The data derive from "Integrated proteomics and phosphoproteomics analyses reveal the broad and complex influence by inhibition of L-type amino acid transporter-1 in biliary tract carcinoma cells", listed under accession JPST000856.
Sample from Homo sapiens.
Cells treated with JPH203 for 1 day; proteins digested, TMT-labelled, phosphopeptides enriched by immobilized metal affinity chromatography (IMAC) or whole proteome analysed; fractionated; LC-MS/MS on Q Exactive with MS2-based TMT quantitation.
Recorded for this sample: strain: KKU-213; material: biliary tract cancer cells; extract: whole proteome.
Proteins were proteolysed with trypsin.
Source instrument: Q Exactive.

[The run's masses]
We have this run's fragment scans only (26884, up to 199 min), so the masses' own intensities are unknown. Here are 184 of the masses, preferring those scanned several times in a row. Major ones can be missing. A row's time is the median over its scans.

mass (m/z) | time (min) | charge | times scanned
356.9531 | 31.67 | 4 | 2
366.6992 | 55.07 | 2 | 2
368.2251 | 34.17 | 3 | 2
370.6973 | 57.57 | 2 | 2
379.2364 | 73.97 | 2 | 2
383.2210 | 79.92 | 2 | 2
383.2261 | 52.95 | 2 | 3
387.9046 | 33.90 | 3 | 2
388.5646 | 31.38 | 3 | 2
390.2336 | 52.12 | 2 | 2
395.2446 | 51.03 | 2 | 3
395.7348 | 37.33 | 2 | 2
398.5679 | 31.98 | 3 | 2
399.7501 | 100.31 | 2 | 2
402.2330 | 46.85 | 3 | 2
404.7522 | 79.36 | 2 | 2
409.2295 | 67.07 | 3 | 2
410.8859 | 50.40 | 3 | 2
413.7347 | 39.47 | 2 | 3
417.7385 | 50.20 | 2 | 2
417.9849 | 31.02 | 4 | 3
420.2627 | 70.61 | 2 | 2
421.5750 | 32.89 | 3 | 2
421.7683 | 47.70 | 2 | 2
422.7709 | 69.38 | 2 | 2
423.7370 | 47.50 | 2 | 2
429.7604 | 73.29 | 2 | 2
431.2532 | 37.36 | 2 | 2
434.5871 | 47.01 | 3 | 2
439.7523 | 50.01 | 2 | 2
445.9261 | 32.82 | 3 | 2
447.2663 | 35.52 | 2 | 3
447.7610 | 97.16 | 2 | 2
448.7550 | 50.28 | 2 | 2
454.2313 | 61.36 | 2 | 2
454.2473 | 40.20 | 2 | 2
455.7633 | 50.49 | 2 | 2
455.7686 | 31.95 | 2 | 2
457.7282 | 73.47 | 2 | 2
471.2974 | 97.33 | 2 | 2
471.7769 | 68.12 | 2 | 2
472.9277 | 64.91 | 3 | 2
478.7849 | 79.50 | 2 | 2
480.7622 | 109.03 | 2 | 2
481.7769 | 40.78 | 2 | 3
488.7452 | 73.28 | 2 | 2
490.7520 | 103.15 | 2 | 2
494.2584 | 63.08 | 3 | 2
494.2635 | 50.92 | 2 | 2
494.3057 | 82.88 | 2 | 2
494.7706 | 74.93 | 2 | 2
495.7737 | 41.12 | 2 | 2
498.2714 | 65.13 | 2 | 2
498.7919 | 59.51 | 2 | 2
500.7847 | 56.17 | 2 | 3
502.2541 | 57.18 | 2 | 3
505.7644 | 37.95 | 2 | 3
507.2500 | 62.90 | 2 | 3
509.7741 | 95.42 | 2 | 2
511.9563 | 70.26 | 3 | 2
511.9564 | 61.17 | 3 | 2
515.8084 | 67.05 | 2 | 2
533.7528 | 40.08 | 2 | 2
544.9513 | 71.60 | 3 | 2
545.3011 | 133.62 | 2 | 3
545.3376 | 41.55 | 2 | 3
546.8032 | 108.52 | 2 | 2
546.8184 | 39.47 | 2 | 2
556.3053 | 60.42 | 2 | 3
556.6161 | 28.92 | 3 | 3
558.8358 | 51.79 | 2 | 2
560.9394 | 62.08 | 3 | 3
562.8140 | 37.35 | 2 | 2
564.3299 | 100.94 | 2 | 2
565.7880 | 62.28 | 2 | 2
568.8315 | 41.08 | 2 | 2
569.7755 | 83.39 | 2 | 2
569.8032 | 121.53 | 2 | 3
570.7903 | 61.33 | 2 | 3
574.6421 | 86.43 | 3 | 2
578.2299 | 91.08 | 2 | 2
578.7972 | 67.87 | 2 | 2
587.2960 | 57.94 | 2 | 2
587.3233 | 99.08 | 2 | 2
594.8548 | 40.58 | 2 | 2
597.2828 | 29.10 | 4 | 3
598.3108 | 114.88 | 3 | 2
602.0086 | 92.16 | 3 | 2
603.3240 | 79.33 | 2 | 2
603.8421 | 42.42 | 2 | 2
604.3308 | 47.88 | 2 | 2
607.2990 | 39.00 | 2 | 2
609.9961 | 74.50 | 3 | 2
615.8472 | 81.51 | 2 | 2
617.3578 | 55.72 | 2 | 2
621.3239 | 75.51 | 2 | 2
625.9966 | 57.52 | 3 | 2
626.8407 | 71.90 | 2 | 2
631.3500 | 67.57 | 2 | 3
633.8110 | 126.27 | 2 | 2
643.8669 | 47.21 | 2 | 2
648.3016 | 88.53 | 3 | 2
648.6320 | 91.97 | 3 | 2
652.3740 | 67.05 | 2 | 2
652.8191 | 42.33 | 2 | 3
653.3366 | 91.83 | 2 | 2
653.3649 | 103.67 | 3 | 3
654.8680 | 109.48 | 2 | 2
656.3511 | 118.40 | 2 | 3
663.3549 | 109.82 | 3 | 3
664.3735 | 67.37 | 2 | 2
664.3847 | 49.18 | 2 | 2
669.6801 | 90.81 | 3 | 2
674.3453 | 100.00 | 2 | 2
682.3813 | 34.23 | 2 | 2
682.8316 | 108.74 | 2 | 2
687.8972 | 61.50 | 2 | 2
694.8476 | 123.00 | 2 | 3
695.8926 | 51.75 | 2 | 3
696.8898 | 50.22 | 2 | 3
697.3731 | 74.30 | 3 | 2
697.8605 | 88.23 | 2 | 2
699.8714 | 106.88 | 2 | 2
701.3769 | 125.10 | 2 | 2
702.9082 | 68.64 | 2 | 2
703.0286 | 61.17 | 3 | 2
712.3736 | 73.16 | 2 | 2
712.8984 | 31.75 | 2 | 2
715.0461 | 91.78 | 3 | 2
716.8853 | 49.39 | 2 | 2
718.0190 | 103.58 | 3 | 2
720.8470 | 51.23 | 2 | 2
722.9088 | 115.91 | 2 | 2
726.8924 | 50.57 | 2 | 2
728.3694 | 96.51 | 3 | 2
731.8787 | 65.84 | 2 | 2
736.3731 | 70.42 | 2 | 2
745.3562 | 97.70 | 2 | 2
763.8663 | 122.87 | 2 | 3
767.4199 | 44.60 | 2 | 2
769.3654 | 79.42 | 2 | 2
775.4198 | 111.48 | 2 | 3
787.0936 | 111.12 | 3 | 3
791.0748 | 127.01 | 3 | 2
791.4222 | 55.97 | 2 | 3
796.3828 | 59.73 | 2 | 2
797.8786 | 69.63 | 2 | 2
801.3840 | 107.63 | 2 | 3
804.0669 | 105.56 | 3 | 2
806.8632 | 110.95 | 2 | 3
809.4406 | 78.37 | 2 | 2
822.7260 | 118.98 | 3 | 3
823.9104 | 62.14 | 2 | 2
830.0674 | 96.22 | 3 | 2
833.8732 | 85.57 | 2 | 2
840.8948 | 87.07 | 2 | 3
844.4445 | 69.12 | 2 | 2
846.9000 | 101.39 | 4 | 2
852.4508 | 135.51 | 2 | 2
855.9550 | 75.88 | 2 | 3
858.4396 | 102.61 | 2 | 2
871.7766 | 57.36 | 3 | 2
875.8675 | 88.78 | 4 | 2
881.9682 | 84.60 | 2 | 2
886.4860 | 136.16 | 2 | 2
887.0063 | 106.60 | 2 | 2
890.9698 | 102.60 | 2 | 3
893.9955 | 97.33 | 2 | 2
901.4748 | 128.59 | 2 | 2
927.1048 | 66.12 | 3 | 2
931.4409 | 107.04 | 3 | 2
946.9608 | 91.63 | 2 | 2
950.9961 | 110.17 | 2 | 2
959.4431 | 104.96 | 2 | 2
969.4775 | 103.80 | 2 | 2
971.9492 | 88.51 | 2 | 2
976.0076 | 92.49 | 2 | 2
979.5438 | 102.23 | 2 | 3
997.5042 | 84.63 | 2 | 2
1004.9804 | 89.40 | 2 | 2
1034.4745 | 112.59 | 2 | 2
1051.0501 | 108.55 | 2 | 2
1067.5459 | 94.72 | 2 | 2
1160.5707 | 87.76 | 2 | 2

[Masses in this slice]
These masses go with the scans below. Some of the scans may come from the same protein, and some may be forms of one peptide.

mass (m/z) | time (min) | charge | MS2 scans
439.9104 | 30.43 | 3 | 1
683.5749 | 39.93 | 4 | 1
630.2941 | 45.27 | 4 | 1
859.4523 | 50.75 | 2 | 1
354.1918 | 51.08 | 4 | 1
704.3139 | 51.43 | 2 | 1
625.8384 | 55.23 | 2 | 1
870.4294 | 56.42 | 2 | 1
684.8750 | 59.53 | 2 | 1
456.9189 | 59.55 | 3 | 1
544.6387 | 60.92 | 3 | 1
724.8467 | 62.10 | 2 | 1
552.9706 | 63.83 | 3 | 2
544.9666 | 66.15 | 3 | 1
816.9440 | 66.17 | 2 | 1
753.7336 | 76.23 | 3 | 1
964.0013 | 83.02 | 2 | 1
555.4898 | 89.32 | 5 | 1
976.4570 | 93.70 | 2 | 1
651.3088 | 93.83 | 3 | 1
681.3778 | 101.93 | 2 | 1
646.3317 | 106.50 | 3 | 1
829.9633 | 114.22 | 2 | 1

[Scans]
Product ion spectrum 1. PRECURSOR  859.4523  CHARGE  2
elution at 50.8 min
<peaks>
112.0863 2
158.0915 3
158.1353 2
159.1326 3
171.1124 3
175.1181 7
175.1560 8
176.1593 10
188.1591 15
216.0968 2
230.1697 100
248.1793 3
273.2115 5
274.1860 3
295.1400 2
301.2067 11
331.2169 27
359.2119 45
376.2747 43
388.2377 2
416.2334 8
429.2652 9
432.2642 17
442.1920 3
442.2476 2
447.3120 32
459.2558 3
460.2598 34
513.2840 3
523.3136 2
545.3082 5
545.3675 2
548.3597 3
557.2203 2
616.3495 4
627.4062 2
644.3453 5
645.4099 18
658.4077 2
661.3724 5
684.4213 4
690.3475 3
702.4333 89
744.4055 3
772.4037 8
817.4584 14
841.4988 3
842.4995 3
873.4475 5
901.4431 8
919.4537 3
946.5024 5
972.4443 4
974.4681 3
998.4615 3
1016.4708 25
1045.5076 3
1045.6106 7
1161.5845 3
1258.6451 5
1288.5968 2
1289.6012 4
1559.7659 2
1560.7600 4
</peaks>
Best candidate: (+229.16)-ETPSQEN(+0.98)GPTAK(+229.16), 0.99
Peak labels: 216.0968 is SQ internal; 230.1697 is cleaved tag; 331.2169 is a1; 359.2119 is b1; 376.2747 is y1; 432.2642 is a2; 442.1920 is PSQE internal; 442.2476 is b2-H2O; 447.3120 is y2; 460.2598 is b2; 548.3597 is y3; 557.2203 is PSQEN(+0.98) internal; 616.3495 is a4; 627.4062 is y4-H2O; 644.3453 is b4; 645.4099 is y4; 684.4213 is y5-H2O; 702.4333 is y5; 744.4055 is a5; 772.4037 is b5; 817.4584 is y6; 873.4475 is a6; 901.4431 is b6; 946.5024 is y7; 998.4615 is b7-H2O; 1016.4708 is b7; 1161.5845 is y9; 1258.6451 is y10

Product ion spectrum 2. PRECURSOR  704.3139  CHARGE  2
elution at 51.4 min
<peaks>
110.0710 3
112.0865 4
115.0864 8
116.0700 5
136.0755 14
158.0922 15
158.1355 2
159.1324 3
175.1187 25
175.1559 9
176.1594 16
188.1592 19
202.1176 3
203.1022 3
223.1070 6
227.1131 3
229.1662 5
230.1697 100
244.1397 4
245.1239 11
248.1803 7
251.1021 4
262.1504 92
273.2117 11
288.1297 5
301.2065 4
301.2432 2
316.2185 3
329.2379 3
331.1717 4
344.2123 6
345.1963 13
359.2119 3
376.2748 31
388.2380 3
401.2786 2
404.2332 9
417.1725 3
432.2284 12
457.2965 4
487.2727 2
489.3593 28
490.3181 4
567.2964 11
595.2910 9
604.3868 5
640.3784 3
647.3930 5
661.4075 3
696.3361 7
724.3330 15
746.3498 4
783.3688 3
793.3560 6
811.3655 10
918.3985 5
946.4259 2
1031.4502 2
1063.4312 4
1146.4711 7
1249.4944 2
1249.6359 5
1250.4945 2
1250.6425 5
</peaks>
Best candidate: (+229.16)-DSYESYGN(+0.98)SR, 0.99
Peak labels: 112.0865 is R-NH3 immonium; 136.0755 is Y immonium; 158.0922 is y1-NH3; 175.1187 is y1; 223.1070 is SY-CO internal; 230.1697 is cleaved tag; 244.1397 is y2-H2O; 245.1239 is y2-NH3; 251.1021 is SY internal; 262.1504 is y2; 345.1963 is b1; 404.2332 is a2; 417.1725 is y4-NH3; 432.2284 is b2; 567.2964 is a3; 595.2910 is b3; 696.3361 is a4; 724.3330 is b4; 783.3688 is a5; 793.3560 is b5-H2O; 811.3655 is b5; 1031.4502 is b7; 1063.4312 is y9; 1146.4711 is b8

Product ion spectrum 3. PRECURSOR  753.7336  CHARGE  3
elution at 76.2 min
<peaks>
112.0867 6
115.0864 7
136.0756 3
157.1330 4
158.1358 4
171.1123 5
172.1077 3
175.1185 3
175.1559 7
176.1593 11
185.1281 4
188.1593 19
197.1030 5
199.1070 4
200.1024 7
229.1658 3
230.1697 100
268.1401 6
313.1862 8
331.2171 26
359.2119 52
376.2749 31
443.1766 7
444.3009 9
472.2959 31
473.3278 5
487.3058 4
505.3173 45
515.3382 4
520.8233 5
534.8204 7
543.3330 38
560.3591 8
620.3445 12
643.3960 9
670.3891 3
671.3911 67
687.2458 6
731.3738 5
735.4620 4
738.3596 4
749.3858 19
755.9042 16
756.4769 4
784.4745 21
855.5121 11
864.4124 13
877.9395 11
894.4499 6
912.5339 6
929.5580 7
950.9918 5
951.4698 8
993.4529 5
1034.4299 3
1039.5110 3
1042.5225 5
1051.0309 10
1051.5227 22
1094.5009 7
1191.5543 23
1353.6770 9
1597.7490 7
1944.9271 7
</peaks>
Best candidate: (+229.16)-ELAQIAGRPTEDEDEK(+229.16), 0.99
Peak labels: 112.0867 is R-NH3 immonium; 157.1330 is LA-CO internal; 171.1123 is PT-CO internal; 172.1077 is AQ-CO internal; 185.1281 is LA internal; 199.1070 is PT internal; 200.1024 is AQ internal; 230.1697 is cleaved tag; 313.1862 is LAQ internal; 331.2171 is a1; 359.2119 is b1; 376.2749 is y1; 443.1766 is PTED internal; 444.3009 is a2; 472.2959 is b2; 487.3058 is y2-H2O; 505.3173 is y2; 515.3382 is a3; 534.8204 is b8²⁺; 543.3330 is b3; 620.3445 is y3; 643.3960 is a4; 671.3911 is b4; 687.2458 is PTEDED internal; 731.3738 is y4-H2O; 738.3596 is y11²⁺; 749.3858 is y4; 755.9042 is b12²⁺; 756.4769 is a5; 784.4745 is b5; 855.5121 is b6; 864.4124 is y5; 877.9395 is b14²⁺; 894.4499 is y14²⁺; 912.5339 is b7; 950.9918 is y15²⁺; 993.4529 is y6; 1094.5009 is y7; 1191.5543 is y8

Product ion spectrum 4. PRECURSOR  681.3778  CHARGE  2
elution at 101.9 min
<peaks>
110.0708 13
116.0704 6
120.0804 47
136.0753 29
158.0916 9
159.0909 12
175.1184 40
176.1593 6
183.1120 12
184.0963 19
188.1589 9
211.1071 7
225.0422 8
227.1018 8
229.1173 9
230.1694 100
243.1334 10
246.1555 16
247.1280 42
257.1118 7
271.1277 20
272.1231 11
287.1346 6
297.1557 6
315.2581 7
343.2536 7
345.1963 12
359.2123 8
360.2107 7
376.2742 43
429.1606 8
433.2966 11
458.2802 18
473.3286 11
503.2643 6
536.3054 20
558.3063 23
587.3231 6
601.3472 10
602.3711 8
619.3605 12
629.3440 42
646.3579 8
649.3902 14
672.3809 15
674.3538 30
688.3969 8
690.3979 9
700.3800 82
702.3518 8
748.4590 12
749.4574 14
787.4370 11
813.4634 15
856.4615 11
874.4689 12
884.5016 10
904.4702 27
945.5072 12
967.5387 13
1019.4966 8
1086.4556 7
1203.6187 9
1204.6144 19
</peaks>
Best candidate: (+229.16)-LDSELSALER, 0.99
Peak labels: 158.0916 is y1-NH3; 175.1184 is y1; 230.1694 is cleaved tag; 287.1346 is y2-NH3; 315.2581 is a1; 343.2536 is b1; 458.2802 is b2; 646.3579 is a4; 674.3538 is b4; 688.3969 is y6; 787.4370 is b5; 856.4615 is b6-H2O; 874.4689 is b6; 904.4702 is y8; 945.5072 is b7; 1019.4966 is y9

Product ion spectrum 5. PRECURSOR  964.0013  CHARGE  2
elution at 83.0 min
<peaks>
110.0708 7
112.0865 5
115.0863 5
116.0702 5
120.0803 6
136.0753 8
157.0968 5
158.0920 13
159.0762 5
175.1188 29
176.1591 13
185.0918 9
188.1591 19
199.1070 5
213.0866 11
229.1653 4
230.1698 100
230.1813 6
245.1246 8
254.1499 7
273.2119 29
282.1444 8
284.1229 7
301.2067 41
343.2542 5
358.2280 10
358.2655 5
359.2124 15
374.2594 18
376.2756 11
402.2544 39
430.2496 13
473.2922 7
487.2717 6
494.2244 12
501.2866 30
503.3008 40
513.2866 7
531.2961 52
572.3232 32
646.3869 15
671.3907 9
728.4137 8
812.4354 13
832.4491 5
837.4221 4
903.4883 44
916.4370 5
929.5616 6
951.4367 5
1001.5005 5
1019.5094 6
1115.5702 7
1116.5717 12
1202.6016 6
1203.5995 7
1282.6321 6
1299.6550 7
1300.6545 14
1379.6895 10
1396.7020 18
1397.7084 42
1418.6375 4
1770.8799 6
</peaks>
Best candidate: (+229.16)-ATEPPSPDAGELSLASR, 0.99
Peak labels: 112.0865 is R-NH3 immonium; 157.0968 is PS-CO internal; 158.0920 is y1-NH3; 159.0762 is AS internal; 175.1188 is y1; 185.0918 is PS internal; 213.0866 is PD internal; 230.1698 is cleaved tag; 245.1246 is y2-NH3; 273.2119 is a1; 282.1444 is PPS internal; 284.1229 is PDA internal; 301.2067 is b1; 374.2594 is a2; 402.2544 is b2; 494.2244 is PPSPD internal; 503.3008 is a3; 513.2866 is b3-H2O; 531.2961 is b3; 646.3869 is y6; 812.4354 is b6; 832.4491 is y8; 903.4883 is y9; 1115.5702 is y11; 1202.6016 is y12; 1203.5995 is y12 isotope; 1282.6321 is y13-NH3; 1299.6550 is y13; 1379.6895 is y14-NH3; 1396.7020 is y14

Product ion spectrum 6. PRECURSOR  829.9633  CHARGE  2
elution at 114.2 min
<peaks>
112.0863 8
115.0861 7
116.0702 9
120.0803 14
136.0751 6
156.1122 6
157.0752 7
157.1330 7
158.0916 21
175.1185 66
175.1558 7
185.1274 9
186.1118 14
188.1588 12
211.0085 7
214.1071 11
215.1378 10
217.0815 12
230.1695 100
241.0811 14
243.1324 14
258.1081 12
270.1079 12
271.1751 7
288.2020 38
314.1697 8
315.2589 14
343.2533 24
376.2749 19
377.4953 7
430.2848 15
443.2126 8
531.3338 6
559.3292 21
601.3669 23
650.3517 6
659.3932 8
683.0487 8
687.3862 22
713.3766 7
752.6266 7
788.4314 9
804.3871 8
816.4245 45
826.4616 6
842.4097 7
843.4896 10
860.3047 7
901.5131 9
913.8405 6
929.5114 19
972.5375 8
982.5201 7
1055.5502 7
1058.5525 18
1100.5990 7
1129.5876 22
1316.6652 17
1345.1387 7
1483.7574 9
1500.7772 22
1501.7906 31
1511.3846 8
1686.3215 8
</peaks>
Best candidate: (+229.16)-LSEQELEALELR, 0.99
Peak labels: 112.0863 is R-NH3 immonium; 157.1330 is AL-CO internal; 158.0916 is y1-NH3; 175.1185 is y1; 185.1274 is AL internal; 215.1378 is EL-CO internal; 217.0815 is SE internal; 230.1695 is cleaved tag; 243.1324 is EL internal; 258.1081 is EQ internal; 271.1751 is y2-NH3; 288.2020 is y2; 314.1697 is LEA internal; 315.2589 is a1; 343.2533 is b1; 430.2848 is b2; 443.2126 is ELEA internal; 531.3338 is a3; 559.3292 is b3; 601.3669 is y5; 659.3932 is a4; 687.3862 is b4; 713.3766 is y6-NH3; 788.4314 is a5; 816.4245 is b5; 826.4616 is y7-NH3; 843.4896 is y7; 901.5131 is a6; 929.5114 is b6; 972.5375 is y8; 1058.5525 is b7; 1100.5990 is y9; 1129.5876 is b8; 1316.6652 is y11

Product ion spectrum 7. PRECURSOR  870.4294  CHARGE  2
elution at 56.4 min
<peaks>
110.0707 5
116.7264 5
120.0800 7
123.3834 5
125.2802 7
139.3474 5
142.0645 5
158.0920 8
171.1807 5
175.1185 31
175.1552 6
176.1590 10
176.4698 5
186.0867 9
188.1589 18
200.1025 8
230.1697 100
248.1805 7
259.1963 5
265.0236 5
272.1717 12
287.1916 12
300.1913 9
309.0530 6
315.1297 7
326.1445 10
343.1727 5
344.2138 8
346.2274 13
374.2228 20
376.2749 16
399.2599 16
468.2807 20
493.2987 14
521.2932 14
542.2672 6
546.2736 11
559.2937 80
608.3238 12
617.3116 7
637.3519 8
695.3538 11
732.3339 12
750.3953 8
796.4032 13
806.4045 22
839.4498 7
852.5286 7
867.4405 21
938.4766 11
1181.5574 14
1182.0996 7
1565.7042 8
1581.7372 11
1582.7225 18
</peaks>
Best candidate: (+229.16)-GSFSSTAAQDAQGQR, 0.99
Peak labels: 120.0800 is F immonium; 158.0920 is y1-NH3; 175.1185 is y1; 186.0867 is QG internal; 200.1025 is AQ internal; 230.1697 is cleaved tag; 259.1963 is a1; 287.1916 is b1; 315.1297 is AQD internal; 343.1727 is y3-NH3; 346.2274 is a2; 374.2228 is b2; 493.2987 is a3; 521.2932 is b3; 542.2672 is y5-NH3; 559.2937 is y5; 608.3238 is b4; 695.3538 is b5; 796.4032 is b6; 839.4498 is a7; 867.4405 is b7; 938.4766 is b8; 1181.5574 is b10

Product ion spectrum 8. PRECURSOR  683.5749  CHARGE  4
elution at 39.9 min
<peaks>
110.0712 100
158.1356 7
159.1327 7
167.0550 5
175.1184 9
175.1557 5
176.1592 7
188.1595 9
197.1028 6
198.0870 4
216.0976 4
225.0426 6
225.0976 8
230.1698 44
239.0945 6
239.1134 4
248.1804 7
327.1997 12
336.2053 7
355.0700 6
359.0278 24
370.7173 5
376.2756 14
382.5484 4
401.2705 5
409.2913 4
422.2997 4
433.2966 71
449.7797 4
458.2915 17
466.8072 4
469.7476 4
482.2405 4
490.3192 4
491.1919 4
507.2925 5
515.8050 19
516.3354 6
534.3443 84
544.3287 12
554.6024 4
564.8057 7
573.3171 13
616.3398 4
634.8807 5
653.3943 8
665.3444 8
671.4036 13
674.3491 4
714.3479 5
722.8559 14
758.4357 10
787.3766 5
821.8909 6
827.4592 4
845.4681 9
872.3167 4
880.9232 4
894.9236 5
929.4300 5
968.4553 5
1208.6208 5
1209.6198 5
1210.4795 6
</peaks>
Best candidate: (+229.16)-GRK(+229.16)DDDS(+79.97)DDESQSSHTGK(+229.16), 0.99
Peak labels: 110.0712 is H immonium; 197.1028 is SH-CO internal; 198.0870 is SQ-H2O internal; 216.0976 is SQ internal; 225.0976 is SH internal; 230.1698 is cleaved tag; 239.1134 is HT internal; 327.1997 is y4-H2O²⁺; 336.2053 is y4²⁺; 370.7173 is y5-H2O²⁺; 376.2756 is y1; 382.5484 is b6³⁺; 433.2966 is y2; 449.7797 is b4-NH3²⁺; 458.2915 is b4²⁺; 507.2925 is b5-NH3²⁺; 515.8050 is b5²⁺; 516.3354 is y3-H2O; 534.3443 is y3; 564.8057 is b6-NH3²⁺; 573.3171 is b6²⁺; 653.3943 is y4-H2O; 665.3444 is b8-H3PO4²⁺; 671.4036 is y4; 722.8559 is b9-H3PO4²⁺; 758.4357 is y5; 787.3766 is b10-H3PO4²⁺; 827.4592 is y6-H2O; 845.4681 is y6; 894.9236 is b12-H3PO4²⁺

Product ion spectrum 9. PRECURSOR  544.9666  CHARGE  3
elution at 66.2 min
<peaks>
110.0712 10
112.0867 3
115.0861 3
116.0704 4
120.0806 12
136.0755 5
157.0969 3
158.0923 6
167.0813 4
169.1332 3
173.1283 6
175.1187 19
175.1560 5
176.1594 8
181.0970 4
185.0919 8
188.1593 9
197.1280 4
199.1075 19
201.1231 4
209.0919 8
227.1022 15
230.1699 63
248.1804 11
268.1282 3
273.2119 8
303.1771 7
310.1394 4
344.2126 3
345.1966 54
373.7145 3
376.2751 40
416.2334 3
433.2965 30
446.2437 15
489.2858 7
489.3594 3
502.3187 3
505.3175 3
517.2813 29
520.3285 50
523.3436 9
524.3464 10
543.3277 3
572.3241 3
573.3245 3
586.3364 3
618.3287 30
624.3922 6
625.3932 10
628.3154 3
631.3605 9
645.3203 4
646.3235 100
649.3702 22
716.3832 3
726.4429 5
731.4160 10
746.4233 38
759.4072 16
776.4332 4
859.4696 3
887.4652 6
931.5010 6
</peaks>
Best candidate: (+229.16)-N(+0.98)TAELQPESGK(+229.16), 0.99
Peak labels: 199.1075 is PE-CO internal; 209.0919 is PE-H2O internal; 227.1022 is PE internal; 230.1699 is cleaved tag; 345.1966 is b1; 373.7145 is y5²⁺; 376.2751 is y1; 433.2965 is y2; 446.2437 is b2; 489.2858 is a3; 502.3187 is y3-H2O; 517.2813 is b3; 520.3285 is y3; 618.3287 is a4; 628.3154 is b4-H2O; 631.3605 is y4-H2O; 646.3235 is b4; 649.3702 is y4; 731.4160 is a5; 746.4233 is y5; 759.4072 is b5; 859.4696 is a6; 887.4652 is b6

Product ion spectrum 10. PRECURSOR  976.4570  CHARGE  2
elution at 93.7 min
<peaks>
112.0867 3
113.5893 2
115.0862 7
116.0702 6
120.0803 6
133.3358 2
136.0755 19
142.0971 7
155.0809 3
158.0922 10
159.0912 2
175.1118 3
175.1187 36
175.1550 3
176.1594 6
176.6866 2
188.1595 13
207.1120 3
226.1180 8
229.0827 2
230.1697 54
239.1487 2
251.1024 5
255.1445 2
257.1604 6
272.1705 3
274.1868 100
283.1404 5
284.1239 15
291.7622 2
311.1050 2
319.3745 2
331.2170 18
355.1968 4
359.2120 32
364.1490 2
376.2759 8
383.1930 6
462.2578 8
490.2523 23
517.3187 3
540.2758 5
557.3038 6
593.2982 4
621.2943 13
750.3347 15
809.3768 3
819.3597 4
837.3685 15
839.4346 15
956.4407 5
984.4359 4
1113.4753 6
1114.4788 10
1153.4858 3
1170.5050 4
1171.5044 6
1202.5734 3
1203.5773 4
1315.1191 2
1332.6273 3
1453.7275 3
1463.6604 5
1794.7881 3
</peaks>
Best candidate: (+229.16)-EMMESFEGPQPADVR, 0.99
Peak labels: 112.0867 is R-NH3 immonium; 120.0803 is F immonium; 155.0809 is GP internal; 158.0922 is y1-NH3; 175.1187 is y1; 226.1180 is PQ internal; 230.1697 is cleaved tag; 257.1604 is y2-NH3; 274.1868 is y2; 283.1404 is GPQ internal; 284.1239 is EGP internal; 331.2170 is a1; 359.2120 is b1; 364.1490 is ESF internal; 383.1930 is y7-NH3²⁺; 462.2578 is a2; 490.2523 is b2; 540.2758 is y5-NH3; 557.3038 is y5; 593.2982 is a3; 621.2943 is b3; 750.3347 is b4; 809.3768 is a5; 819.3597 is b5-H2O; 837.3685 is b5; 839.4346 is y8; 956.4407 is a6; 984.4359 is b6; 1113.4753 is b7; 1170.5050 is b8; 1202.5734 is y11

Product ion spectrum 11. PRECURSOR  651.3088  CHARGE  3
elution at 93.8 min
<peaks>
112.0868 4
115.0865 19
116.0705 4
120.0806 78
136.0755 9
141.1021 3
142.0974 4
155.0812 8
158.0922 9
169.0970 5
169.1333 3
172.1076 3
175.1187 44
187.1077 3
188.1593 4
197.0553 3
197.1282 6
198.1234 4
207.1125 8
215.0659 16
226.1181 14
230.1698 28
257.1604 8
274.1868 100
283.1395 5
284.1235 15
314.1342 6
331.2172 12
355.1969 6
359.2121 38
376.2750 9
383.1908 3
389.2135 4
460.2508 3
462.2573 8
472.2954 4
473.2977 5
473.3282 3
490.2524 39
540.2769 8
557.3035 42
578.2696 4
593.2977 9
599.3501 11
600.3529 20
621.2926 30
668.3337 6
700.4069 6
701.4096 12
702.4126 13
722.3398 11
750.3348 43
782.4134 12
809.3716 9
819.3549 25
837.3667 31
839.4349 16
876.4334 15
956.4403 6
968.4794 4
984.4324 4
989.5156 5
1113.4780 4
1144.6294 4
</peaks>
Same neutral mass as scan 10, in a different charge state and at about the same time. Shared peaks include that scan's b4, b5, b6, b7, y1, y2, y5 and y8.
Best candidate: (+229.16)-EMMESFEGPQPADVR, 0.99
Peak labels: 112.0868 is R-NH3 immonium; 120.0806 is F immonium; 141.1021 is PA-CO internal; 155.0812 is GP internal; 158.0922 is y1-NH3; 169.0970 is PA internal; 175.1187 is y1; 198.1234 is PQ-CO internal; 226.1181 is PQ internal; 230.1698 is cleaved tag; 257.1604 is y2-NH3; 274.1868 is y2; 283.1395 is GPQ internal; 284.1235 is EGP internal; 331.2172 is a1; 359.2121 is b1; 383.1908 is PADV internal; 389.2135 is y3; 460.2508 is y4; 462.2573 is a2; 490.2524 is b2; 540.2769 is y5-NH3; 557.3035 is y5; 593.2977 is a3; 621.2926 is b3; 668.3337 is y6-NH3; 722.3398 is a4; 750.3348 is b4; 782.4134 is y7; 809.3716 is a5; 819.3549 is b5-H2O; 837.3667 is b5; 839.4349 is y8; 956.4403 is a6; 968.4794 is y9; 984.4324 is b6; 1113.4780 is b7

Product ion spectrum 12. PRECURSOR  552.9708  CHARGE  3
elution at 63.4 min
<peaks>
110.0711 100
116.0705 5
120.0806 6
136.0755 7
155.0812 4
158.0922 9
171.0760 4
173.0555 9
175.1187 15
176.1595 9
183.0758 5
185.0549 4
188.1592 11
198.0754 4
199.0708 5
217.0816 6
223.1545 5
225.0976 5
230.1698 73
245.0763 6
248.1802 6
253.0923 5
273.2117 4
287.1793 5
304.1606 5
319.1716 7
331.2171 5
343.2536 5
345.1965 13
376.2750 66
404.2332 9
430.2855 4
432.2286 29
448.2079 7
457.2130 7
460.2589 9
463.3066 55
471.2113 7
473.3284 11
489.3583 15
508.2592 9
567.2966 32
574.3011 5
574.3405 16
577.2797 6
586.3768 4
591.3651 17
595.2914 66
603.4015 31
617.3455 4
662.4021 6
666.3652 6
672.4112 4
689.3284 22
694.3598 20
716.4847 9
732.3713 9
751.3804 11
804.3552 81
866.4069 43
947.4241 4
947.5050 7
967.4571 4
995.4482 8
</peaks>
Best candidate: (+229.16)-TENN(+0.98)N(+0.98)HINLK(+229.16), 0.95
Peak labels: 110.0711 is H immonium; 230.1698 is cleaved tag; 331.2171 is b1; 376.2750 is y1; 460.2589 is b2; 471.2113 is b6²⁺; 489.3583 is y2; 574.3011 is b3; 586.3768 is y3-NH3; 603.4015 is y3; 689.3284 is b4; 716.4847 is y4; 804.3552 is b5

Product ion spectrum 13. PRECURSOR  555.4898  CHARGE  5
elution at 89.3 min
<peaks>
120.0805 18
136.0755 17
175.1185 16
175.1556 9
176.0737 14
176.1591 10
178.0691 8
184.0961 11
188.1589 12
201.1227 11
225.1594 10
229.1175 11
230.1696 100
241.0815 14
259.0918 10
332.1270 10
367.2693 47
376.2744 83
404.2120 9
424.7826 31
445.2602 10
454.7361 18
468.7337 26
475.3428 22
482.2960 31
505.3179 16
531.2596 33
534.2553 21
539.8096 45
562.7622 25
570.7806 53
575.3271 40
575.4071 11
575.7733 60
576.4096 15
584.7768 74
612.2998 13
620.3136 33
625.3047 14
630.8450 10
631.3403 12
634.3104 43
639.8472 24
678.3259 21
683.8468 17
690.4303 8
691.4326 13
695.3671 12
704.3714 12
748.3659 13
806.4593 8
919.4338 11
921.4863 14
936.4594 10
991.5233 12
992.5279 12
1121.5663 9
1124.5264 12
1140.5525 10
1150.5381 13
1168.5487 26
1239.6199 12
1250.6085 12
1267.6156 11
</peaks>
Best candidate: (+229.16)-YREEEMTVVEEADDDK(+229.16)K(+229.16), 0.99
Peak labels: 136.0755 is Y immonium; 201.1227 is TV internal; 229.1175 is VE internal; 230.1696 is cleaved tag; 241.0815 is EE-H2O internal; 259.0918 is EE internal; 367.2693 is y2²⁺; 376.2744 is y1; 404.2120 is b4²⁺; 424.7826 is y3²⁺; 468.7337 is b5²⁺; 482.2960 is y4²⁺; 534.2553 is b6²⁺; 539.8096 is y5²⁺; 575.3271 is y6²⁺; 575.7733 is b7-H2O²⁺; 584.7768 is b7²⁺; 625.3047 is b8-H2O²⁺; 630.8450 is y7-H2O²⁺; 631.3403 is y7-NH3²⁺; 634.3104 is b8²⁺; 639.8472 is y7²⁺; 683.8468 is b9²⁺; 695.3671 is y8-H2O²⁺; 704.3714 is y8²⁺; 748.3659 is b10²⁺; 919.4338 is b5-NH3; 936.4594 is b5; 1140.5525 is a7; 1150.5381 is b7-H2O; 1168.5487 is b7; 1239.6199 is a8; 1267.6156 is b8

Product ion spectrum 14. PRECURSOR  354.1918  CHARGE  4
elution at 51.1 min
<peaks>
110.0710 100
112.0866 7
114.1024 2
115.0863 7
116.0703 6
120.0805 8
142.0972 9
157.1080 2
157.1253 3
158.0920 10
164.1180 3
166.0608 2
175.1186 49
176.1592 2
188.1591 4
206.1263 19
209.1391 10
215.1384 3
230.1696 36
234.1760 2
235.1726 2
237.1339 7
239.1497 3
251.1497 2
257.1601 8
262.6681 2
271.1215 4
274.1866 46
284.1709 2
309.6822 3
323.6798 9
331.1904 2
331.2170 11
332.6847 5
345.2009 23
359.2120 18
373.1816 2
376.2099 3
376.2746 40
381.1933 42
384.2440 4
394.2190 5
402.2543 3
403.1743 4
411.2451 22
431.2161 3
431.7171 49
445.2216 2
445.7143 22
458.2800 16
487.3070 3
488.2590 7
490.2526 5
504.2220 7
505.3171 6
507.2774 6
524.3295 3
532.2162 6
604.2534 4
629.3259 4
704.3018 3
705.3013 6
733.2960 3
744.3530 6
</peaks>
Best candidate: (+229.16)-EMRDELHVR, 0.99
Peak labels: 110.0710 is H immonium; 112.0866 is R-NH3 immonium; 157.1080 is y1-H2O; 158.0920 is y1-NH3; 175.1186 is y1; 206.1263 is y3²⁺; 209.1391 is HV-CO internal; 230.1696 is cleaved tag; 237.1339 is HV internal; 251.1497 is LH internal; 257.1601 is y2-NH3; 262.6681 is y4²⁺; 274.1866 is y2; 323.6798 is b3²⁺; 331.2170 is a1; 359.2120 is b1; 381.1933 is b4²⁺; 394.2190 is y3-NH3; 403.1743 is MRD internal; 411.2451 is y3; 445.7143 is b5²⁺; 490.2526 is b2; 524.3295 is y4; 532.2162 is MRDE internal; 629.3259 is b3-NH3; 744.3530 is b4-NH3

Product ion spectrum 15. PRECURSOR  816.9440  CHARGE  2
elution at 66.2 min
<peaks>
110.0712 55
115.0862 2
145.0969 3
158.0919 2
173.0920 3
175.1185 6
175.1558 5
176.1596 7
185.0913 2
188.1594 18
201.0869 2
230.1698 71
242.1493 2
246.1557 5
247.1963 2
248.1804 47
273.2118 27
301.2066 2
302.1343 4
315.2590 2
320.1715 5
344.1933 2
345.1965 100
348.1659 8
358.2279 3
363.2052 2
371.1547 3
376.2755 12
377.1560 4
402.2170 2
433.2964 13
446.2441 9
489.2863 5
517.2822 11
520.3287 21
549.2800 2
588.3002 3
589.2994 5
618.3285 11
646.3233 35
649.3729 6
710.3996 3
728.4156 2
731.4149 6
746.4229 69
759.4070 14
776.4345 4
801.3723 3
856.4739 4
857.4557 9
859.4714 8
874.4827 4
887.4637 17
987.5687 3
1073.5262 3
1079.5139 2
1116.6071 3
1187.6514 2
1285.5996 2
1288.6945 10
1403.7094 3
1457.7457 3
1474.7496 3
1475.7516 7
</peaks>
The same neutral mass as scan 9, at another charge and at about the same time. The peaks in common include that scan's b4, b5, b6, y1, y2, y3, y4 and y5.
Best candidate: (+229.16)-N(+0.98)TAELQPESGK(+229.16), 0.99
Peak labels: 145.0969 is TA-CO internal; 173.0920 is TA internal; 201.0869 is AE internal; 230.1698 is cleaved tag; 242.1493 is LQ internal; 302.1343 is TAE internal; 345.1965 is b1; 371.1547 is PESG internal; 376.2755 is y1; 433.2964 is y2; 446.2441 is b2; 489.2863 is a3; 517.2822 is b3; 520.3287 is y3; 618.3285 is a4; 646.3233 is b4; 649.3729 is y4; 728.4156 is y5-H2O; 731.4149 is a5; 746.4229 is y5; 759.4070 is b5; 856.4739 is y6-H2O; 857.4557 is y6-NH3; 859.4714 is a6; 874.4827 is y6; 887.4637 is b6; 987.5687 is y7; 1116.6071 is y8; 1187.6514 is y9; 1288.6945 is y10

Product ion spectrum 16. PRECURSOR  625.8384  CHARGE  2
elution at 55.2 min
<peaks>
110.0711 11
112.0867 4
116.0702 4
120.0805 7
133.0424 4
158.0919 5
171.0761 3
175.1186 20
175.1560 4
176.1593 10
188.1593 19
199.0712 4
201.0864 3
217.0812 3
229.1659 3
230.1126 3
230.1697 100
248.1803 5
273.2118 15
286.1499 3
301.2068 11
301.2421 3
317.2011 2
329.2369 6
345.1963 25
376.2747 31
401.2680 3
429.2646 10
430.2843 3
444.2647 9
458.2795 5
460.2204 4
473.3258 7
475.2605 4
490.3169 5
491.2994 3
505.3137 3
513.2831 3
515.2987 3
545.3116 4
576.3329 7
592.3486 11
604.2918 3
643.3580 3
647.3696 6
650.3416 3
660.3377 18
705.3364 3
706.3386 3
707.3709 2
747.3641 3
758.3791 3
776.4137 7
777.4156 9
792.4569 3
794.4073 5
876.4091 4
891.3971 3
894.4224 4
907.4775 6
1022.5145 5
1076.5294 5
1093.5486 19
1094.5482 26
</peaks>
Best candidate: (+229.16)-AQFAEATQR, 0.99
Peak labels: 112.0867 is R-NH3 immonium; 120.0805 is F immonium; 158.0919 is y1-NH3; 175.1186 is y1; 230.1697 is cleaved tag; 273.2118 is a1; 286.1499 is y2-NH3; 301.2068 is b1; 401.2680 is a2; 429.2646 is b2; 475.2605 is y4; 576.3329 is b3; 647.3696 is b4; 776.4137 is b5

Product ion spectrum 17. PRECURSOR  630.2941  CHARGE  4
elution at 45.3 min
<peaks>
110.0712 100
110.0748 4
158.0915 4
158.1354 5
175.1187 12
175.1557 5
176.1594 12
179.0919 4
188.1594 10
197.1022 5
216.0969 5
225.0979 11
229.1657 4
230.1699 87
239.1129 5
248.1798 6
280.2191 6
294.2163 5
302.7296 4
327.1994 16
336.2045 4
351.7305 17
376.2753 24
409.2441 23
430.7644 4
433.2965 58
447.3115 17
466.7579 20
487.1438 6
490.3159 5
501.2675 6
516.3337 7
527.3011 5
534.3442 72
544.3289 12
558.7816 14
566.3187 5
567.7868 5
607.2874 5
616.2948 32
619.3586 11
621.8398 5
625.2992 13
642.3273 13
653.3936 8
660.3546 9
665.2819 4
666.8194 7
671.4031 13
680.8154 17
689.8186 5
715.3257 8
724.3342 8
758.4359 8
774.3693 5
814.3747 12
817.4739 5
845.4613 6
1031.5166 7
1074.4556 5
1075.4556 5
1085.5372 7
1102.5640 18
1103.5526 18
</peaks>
Compared with scan 8, this peptide measures about 213.12 Da lighter. Recurring here: that scan's y1, y2, y3, y4, y4²⁺, y5 and y6. Shifted by that mass, divided by the ion's charge: scan 8's b4²⁺ to 351.7305 (b2²⁺ here), b5²⁺ to 409.2441 (b3²⁺ here), b6²⁺ to 466.7579 (b4²⁺ here).
Best candidate: (+229.16)-K(+229.16)DDDS(+79.97)DDESQSSHTGK(+229.16), 0.99
Peak labels: 110.0712 is H immonium; 197.1022 is SH-CO internal; 216.0969 is SQ internal; 225.0979 is SH internal; 230.1699 is cleaved tag; 239.1129 is HT internal; 294.2163 is b1²⁺; 327.1994 is y4-H2O²⁺; 336.2045 is y4²⁺; 351.7305 is b2²⁺; 376.2753 is y1; 409.2441 is b3²⁺; 433.2965 is y2; 466.7579 is b4²⁺; 501.2675 is b5-H3PO4²⁺; 516.3337 is y3-H2O; 534.3442 is y3; 558.7816 is b6-H3PO4²⁺; 616.2948 is b7-H3PO4²⁺; 653.3936 is y4-H2O; 665.2819 is b7²⁺; 671.4031 is y4; 680.8154 is b8-H3PO4²⁺; 724.3342 is b9-H3PO4²⁺; 758.4359 is y5; 817.4739 is b3; 845.4613 is y6

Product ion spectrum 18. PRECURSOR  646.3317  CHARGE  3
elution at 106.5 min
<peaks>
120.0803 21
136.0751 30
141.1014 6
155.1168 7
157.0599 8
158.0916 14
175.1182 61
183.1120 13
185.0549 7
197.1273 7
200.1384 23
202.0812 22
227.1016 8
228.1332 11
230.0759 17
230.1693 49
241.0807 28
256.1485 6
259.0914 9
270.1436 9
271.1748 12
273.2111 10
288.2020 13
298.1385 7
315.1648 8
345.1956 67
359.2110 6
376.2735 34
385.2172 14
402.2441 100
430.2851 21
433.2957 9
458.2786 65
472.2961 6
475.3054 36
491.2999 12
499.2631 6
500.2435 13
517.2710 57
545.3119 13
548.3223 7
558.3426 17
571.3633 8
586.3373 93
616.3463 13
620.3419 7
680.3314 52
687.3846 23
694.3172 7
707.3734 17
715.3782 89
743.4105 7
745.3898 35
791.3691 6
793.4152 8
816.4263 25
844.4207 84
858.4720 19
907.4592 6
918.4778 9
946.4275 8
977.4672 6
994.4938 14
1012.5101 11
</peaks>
Best candidate: (+229.16)-DLQEEVSNLYN(+0.98)NIR, 0.98
Peak labels: 136.0751 is Y immonium; 158.0916 is y1-NH3; 175.1182 is y1; 200.1384 is NL-CO internal; 202.0812 is SN internal; 228.1332 is NL internal; 230.0759 is N(+0.98)N internal; 230.1693 is cleaved tag; 241.0807 is EE-H2O internal; 259.0914 is EE internal; 271.1748 is y2-NH3; 288.2020 is y2; 315.1648 is SNL internal; 345.1956 is b1; 385.2172 is y3-NH3; 402.2441 is y3; 430.2851 is a2; 458.2786 is b2; 499.2631 is y4-H2O; 500.2435 is y4-NH3; 517.2710 is y4; 558.3426 is a3; 586.3373 is b3; 680.3314 is y5; 687.3846 is a4; 715.3782 is b4; 793.4152 is y6; 816.4263 is a5; 844.4207 is b5; 907.4592 is y7; 977.4672 is y8-NH3; 994.4938 is y8; 1012.5101 is b7-H2O

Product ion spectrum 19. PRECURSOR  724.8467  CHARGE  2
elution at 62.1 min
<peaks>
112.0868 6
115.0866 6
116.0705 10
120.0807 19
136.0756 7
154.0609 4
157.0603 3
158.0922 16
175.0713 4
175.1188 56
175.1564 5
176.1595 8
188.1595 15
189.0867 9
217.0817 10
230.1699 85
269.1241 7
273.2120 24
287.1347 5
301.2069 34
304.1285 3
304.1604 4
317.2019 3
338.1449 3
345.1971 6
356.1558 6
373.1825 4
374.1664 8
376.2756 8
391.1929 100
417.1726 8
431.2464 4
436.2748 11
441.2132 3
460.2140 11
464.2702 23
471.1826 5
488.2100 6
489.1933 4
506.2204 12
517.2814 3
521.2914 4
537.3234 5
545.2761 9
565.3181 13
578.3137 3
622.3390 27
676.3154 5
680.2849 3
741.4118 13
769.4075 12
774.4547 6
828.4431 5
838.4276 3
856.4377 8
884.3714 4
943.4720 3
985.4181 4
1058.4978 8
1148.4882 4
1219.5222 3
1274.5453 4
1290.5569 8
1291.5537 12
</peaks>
Best candidate: (+229.16)-AYTGFSSN(+0.98)SER, 0.99
Peak labels: 112.0868 is R-NH3 immonium; 120.0807 is F immonium; 136.0756 is Y immonium; 157.0603 is SS-H2O internal; 158.0922 is y1-NH3; 175.0713 is SS internal; 175.1188 is y1; 189.0867 is SE-CO internal; 217.0817 is SE internal; 230.1699 is cleaved tag; 273.2120 is a1; 287.1347 is y2-NH3; 301.2069 is b1; 304.1604 is y2; 373.1825 is y3-H2O; 374.1664 is y3-NH3; 391.1929 is y3; 436.2748 is a2; 464.2702 is b2; 488.2100 is y4-H2O; 489.1933 is y4-NH3; 506.2204 is y4; 537.3234 is a3; 565.3181 is b3; 622.3390 is b4; 680.2849 is y6; 741.4118 is a5; 769.4075 is b5; 828.4431 is a6; 838.4276 is b6-H2O; 856.4377 is b6; 884.3714 is y8; 943.4720 is b7; 985.4181 is y9; 1058.4978 is b8; 1148.4882 is y10

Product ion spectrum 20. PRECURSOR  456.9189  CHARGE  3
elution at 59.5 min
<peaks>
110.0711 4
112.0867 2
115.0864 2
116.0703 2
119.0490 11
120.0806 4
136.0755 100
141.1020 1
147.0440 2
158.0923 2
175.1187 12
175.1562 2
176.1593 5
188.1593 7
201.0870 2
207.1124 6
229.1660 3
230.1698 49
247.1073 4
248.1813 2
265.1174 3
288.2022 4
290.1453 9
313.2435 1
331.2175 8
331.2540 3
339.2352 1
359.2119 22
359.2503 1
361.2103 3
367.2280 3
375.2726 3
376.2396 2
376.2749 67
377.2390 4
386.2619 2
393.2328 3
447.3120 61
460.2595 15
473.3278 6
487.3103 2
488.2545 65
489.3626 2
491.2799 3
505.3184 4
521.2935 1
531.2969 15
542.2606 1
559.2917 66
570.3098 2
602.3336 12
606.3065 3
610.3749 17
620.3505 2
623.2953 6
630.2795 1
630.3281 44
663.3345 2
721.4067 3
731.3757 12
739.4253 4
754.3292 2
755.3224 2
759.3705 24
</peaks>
Best candidate: (+229.16)-EEAAEYAK(+229.16), 0.99
Peak labels: 136.0755 is Y immonium; 201.0870 is EA internal; 230.1698 is cleaved tag; 331.2175 is a1; 359.2119 is b1; 359.2503 is y1-NH3; 361.2103 is y4-H2O²⁺; 376.2749 is y1; 447.3120 is y2; 460.2595 is a2; 488.2545 is b2; 531.2969 is a3; 559.2917 is b3; 602.3336 is a4; 610.3749 is y3; 630.3281 is b4; 721.4067 is y4-H2O; 731.3757 is a5; 759.3705 is b5

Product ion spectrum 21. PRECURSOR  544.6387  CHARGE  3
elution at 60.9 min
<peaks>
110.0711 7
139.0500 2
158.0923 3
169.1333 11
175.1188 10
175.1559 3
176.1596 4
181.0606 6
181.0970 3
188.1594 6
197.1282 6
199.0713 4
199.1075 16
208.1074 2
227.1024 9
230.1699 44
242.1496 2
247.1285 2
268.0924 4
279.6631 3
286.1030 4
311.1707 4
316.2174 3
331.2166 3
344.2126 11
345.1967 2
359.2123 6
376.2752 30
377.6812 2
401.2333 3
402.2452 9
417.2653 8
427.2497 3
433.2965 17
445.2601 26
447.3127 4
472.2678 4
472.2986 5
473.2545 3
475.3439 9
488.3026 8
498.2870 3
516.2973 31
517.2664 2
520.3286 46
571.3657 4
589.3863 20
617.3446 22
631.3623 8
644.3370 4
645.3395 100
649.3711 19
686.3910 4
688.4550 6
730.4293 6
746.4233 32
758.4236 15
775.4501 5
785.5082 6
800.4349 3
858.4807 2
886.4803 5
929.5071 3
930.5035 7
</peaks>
Relative to scan 15, the neutral mass is about 0.98 Da lighter. The peaks in common include that scan's y1, y2, y3, y4 and y5. Shifted by that mass: that scan's b1 to 344.2126, b2 to 445.2601, b3 to 516.2973, b4 to 645.3395, b5 to 758.4236.
Best candidate: (+229.16)-NTAELQPESGK(+229.16), 0.99
Peak labels: 199.1075 is PE-CO internal; 227.1024 is PE internal; 230.1699 is cleaved tag; 242.1496 is LQ internal; 316.2174 is a1; 344.2126 is b1; 376.2752 is y1; 417.2653 is a2; 427.2497 is b2-H2O; 433.2965 is y2; 445.2601 is b2; 488.3026 is a3; 498.2870 is b3-H2O; 516.2973 is b3; 520.3286 is y3; 617.3446 is a4; 631.3623 is y4-H2O; 645.3395 is b4; 649.3711 is y4; 730.4293 is a5; 746.4233 is y5; 758.4236 is b5; 886.4803 is b6

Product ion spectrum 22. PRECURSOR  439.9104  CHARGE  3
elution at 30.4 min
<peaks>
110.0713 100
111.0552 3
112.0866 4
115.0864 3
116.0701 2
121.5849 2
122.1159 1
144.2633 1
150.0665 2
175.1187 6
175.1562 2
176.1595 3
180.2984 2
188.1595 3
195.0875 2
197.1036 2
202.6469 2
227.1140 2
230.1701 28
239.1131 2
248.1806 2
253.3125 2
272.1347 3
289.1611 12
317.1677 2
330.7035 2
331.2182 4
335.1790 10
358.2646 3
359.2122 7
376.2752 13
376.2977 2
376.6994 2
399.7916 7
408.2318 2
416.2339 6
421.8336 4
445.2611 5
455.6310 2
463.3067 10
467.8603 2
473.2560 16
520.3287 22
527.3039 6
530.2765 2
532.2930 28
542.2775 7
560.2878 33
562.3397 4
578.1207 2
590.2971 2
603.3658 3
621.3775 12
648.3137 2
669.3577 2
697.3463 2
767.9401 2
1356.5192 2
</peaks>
Best candidate: (+229.16)-EGGSHTGSK(+229.16), 0.99
Peak labels: 110.0713 is H immonium; 230.1701 is cleaved tag; 239.1131 is HT internal; 331.2182 is a1; 358.2646 is y1-H2O; 359.2122 is b1; 376.2752 is y1; 416.2339 is b2; 445.2611 is a3; 463.3067 is y2; 473.2560 is b3; 520.3287 is y3; 532.2930 is a4; 542.2775 is b4-H2O; 560.2878 is b4; 603.3658 is y4-H2O; 621.3775 is y4; 697.3463 is b5

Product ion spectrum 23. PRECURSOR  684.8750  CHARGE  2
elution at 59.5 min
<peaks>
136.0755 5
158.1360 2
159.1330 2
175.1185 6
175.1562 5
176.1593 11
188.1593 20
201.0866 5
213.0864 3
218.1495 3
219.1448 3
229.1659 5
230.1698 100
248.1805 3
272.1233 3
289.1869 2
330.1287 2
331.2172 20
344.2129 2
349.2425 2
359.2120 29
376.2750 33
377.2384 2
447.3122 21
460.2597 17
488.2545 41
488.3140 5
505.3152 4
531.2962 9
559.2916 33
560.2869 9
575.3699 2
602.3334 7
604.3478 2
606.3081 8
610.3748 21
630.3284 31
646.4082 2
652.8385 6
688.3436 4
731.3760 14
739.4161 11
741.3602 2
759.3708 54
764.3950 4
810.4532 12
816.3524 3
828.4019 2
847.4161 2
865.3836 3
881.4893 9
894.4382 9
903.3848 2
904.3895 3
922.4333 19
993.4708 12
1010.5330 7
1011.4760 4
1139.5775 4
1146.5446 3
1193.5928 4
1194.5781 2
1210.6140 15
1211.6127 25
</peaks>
The same neutral mass as scan 20, in a different charge state and at about the same time. Recurring here: that scan's b1, b2, b3, b4, b5, y1, y2 and y3.
Best candidate: (+229.16)-EEAAEYAK(+229.16), 0.99
Peak labels: 136.0755 is Y immonium; 201.0866 is EA internal; 230.1698 is cleaved tag; 272.1233 is EAA internal; 331.2172 is a1; 359.2120 is b1; 376.2750 is y1; 447.3122 is y2; 460.2597 is a2; 488.2545 is b2; 531.2962 is a3; 559.2916 is b3; 602.3334 is a4; 610.3748 is y3; 630.3284 is b4; 731.3760 is a5; 739.4161 is y4; 741.3602 is b5-H2O; 759.3708 is b5; 810.4532 is y5; 881.4893 is y6; 894.4382 is a6; 922.4333 is b6; 993.4708 is b7; 1010.5330 is y7

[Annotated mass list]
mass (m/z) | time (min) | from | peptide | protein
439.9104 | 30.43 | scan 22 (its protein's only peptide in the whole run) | (+229.16)-EGGSHTGSK(+229.16) | NOS1AP (rests on one peptide)
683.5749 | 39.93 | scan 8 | (+229.16)-GRK(+229.16)DDDS(+79.97)DDESQSSHTGK(+229.16) | UFL1
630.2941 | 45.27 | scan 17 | (+229.16)-K(+229.16)DDDS(+79.97)DDESQSSHTGK(+229.16) | UFL1
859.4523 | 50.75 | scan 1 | (+229.16)-ETPSQEN(+0.98)GPTAK(+229.16) | PPM1G
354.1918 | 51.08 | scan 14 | (+229.16)-EMRDELHVR | UFL1
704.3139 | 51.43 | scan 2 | (+229.16)-DSYESYGN(+0.98)SR | RBMX (or a close relative)
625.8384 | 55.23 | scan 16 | (+229.16)-AQFAEATQR | UFL1
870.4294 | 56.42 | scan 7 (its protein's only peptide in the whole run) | (+229.16)-GSFSSTAAQDAQGQR | GPR180 (rests on one peptide)
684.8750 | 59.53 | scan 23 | (+229.16)-EEAAEYAK(+229.16) | RPS6
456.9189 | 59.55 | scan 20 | (+229.16)-EEAAEYAK(+229.16) | RPS6
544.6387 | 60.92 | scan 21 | (+229.16)-NTAELQPESGK(+229.16) | PPM1G
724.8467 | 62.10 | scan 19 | (+229.16)-AYTGFSSN(+0.98)SER | PPM1G
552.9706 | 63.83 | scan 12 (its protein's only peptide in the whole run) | (+229.16)-TENN(+0.98)N(+0.98)HINLK(+229.16) | SUMO4 (rests on one peptide)
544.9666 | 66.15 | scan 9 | (+229.16)-N(+0.98)TAELQPESGK(+229.16) | PPM1G
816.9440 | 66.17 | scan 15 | (+229.16)-N(+0.98)TAELQPESGK(+229.16) | PPM1G
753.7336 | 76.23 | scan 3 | (+229.16)-ELAQIAGRPTEDEDEK(+229.16) | PPM1G
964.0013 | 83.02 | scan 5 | (+229.16)-ATEPPSPDAGELSLASR | SUPV3L1
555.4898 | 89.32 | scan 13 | (+229.16)-YREEEMTVVEEADDDK(+229.16)K(+229.16) | CTNNBL1
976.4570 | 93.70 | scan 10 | (+229.16)-EMMESFEGPQPADVR | RBM5
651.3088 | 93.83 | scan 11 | (+229.16)-EMMESFEGPQPADVR | RBM5
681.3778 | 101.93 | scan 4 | (+229.16)-LDSELSALER | RB1CC1
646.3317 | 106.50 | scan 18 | (+229.16)-DLQEEVSNLYN(+0.98)NIR | UFL1
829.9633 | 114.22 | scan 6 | (+229.16)-LSEQELEALELR | RBM5

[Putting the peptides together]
- Scans 1, 3, 9, 15, 19 and 21: 4 peptides of Protein phosphatase 1G (PPM1G, O15355). These scans cover residues 113-128, 198-220 and 509-519 of its 546 residues.
- Scans 6, 10 and 11: 2 peptides of RNA-binding protein 5 (RBM5, P52756). These scans cover residues 116-130 and 684-695 of its 815 residues.
- Scans 8, 14, 16, 17 and 18: 5 peptides of E3 UFM1-protein ligase 1 (UFL1, O94874). These scans cover residues 18-26, 65-73, 452-469 and 539-552 of its 794 residues.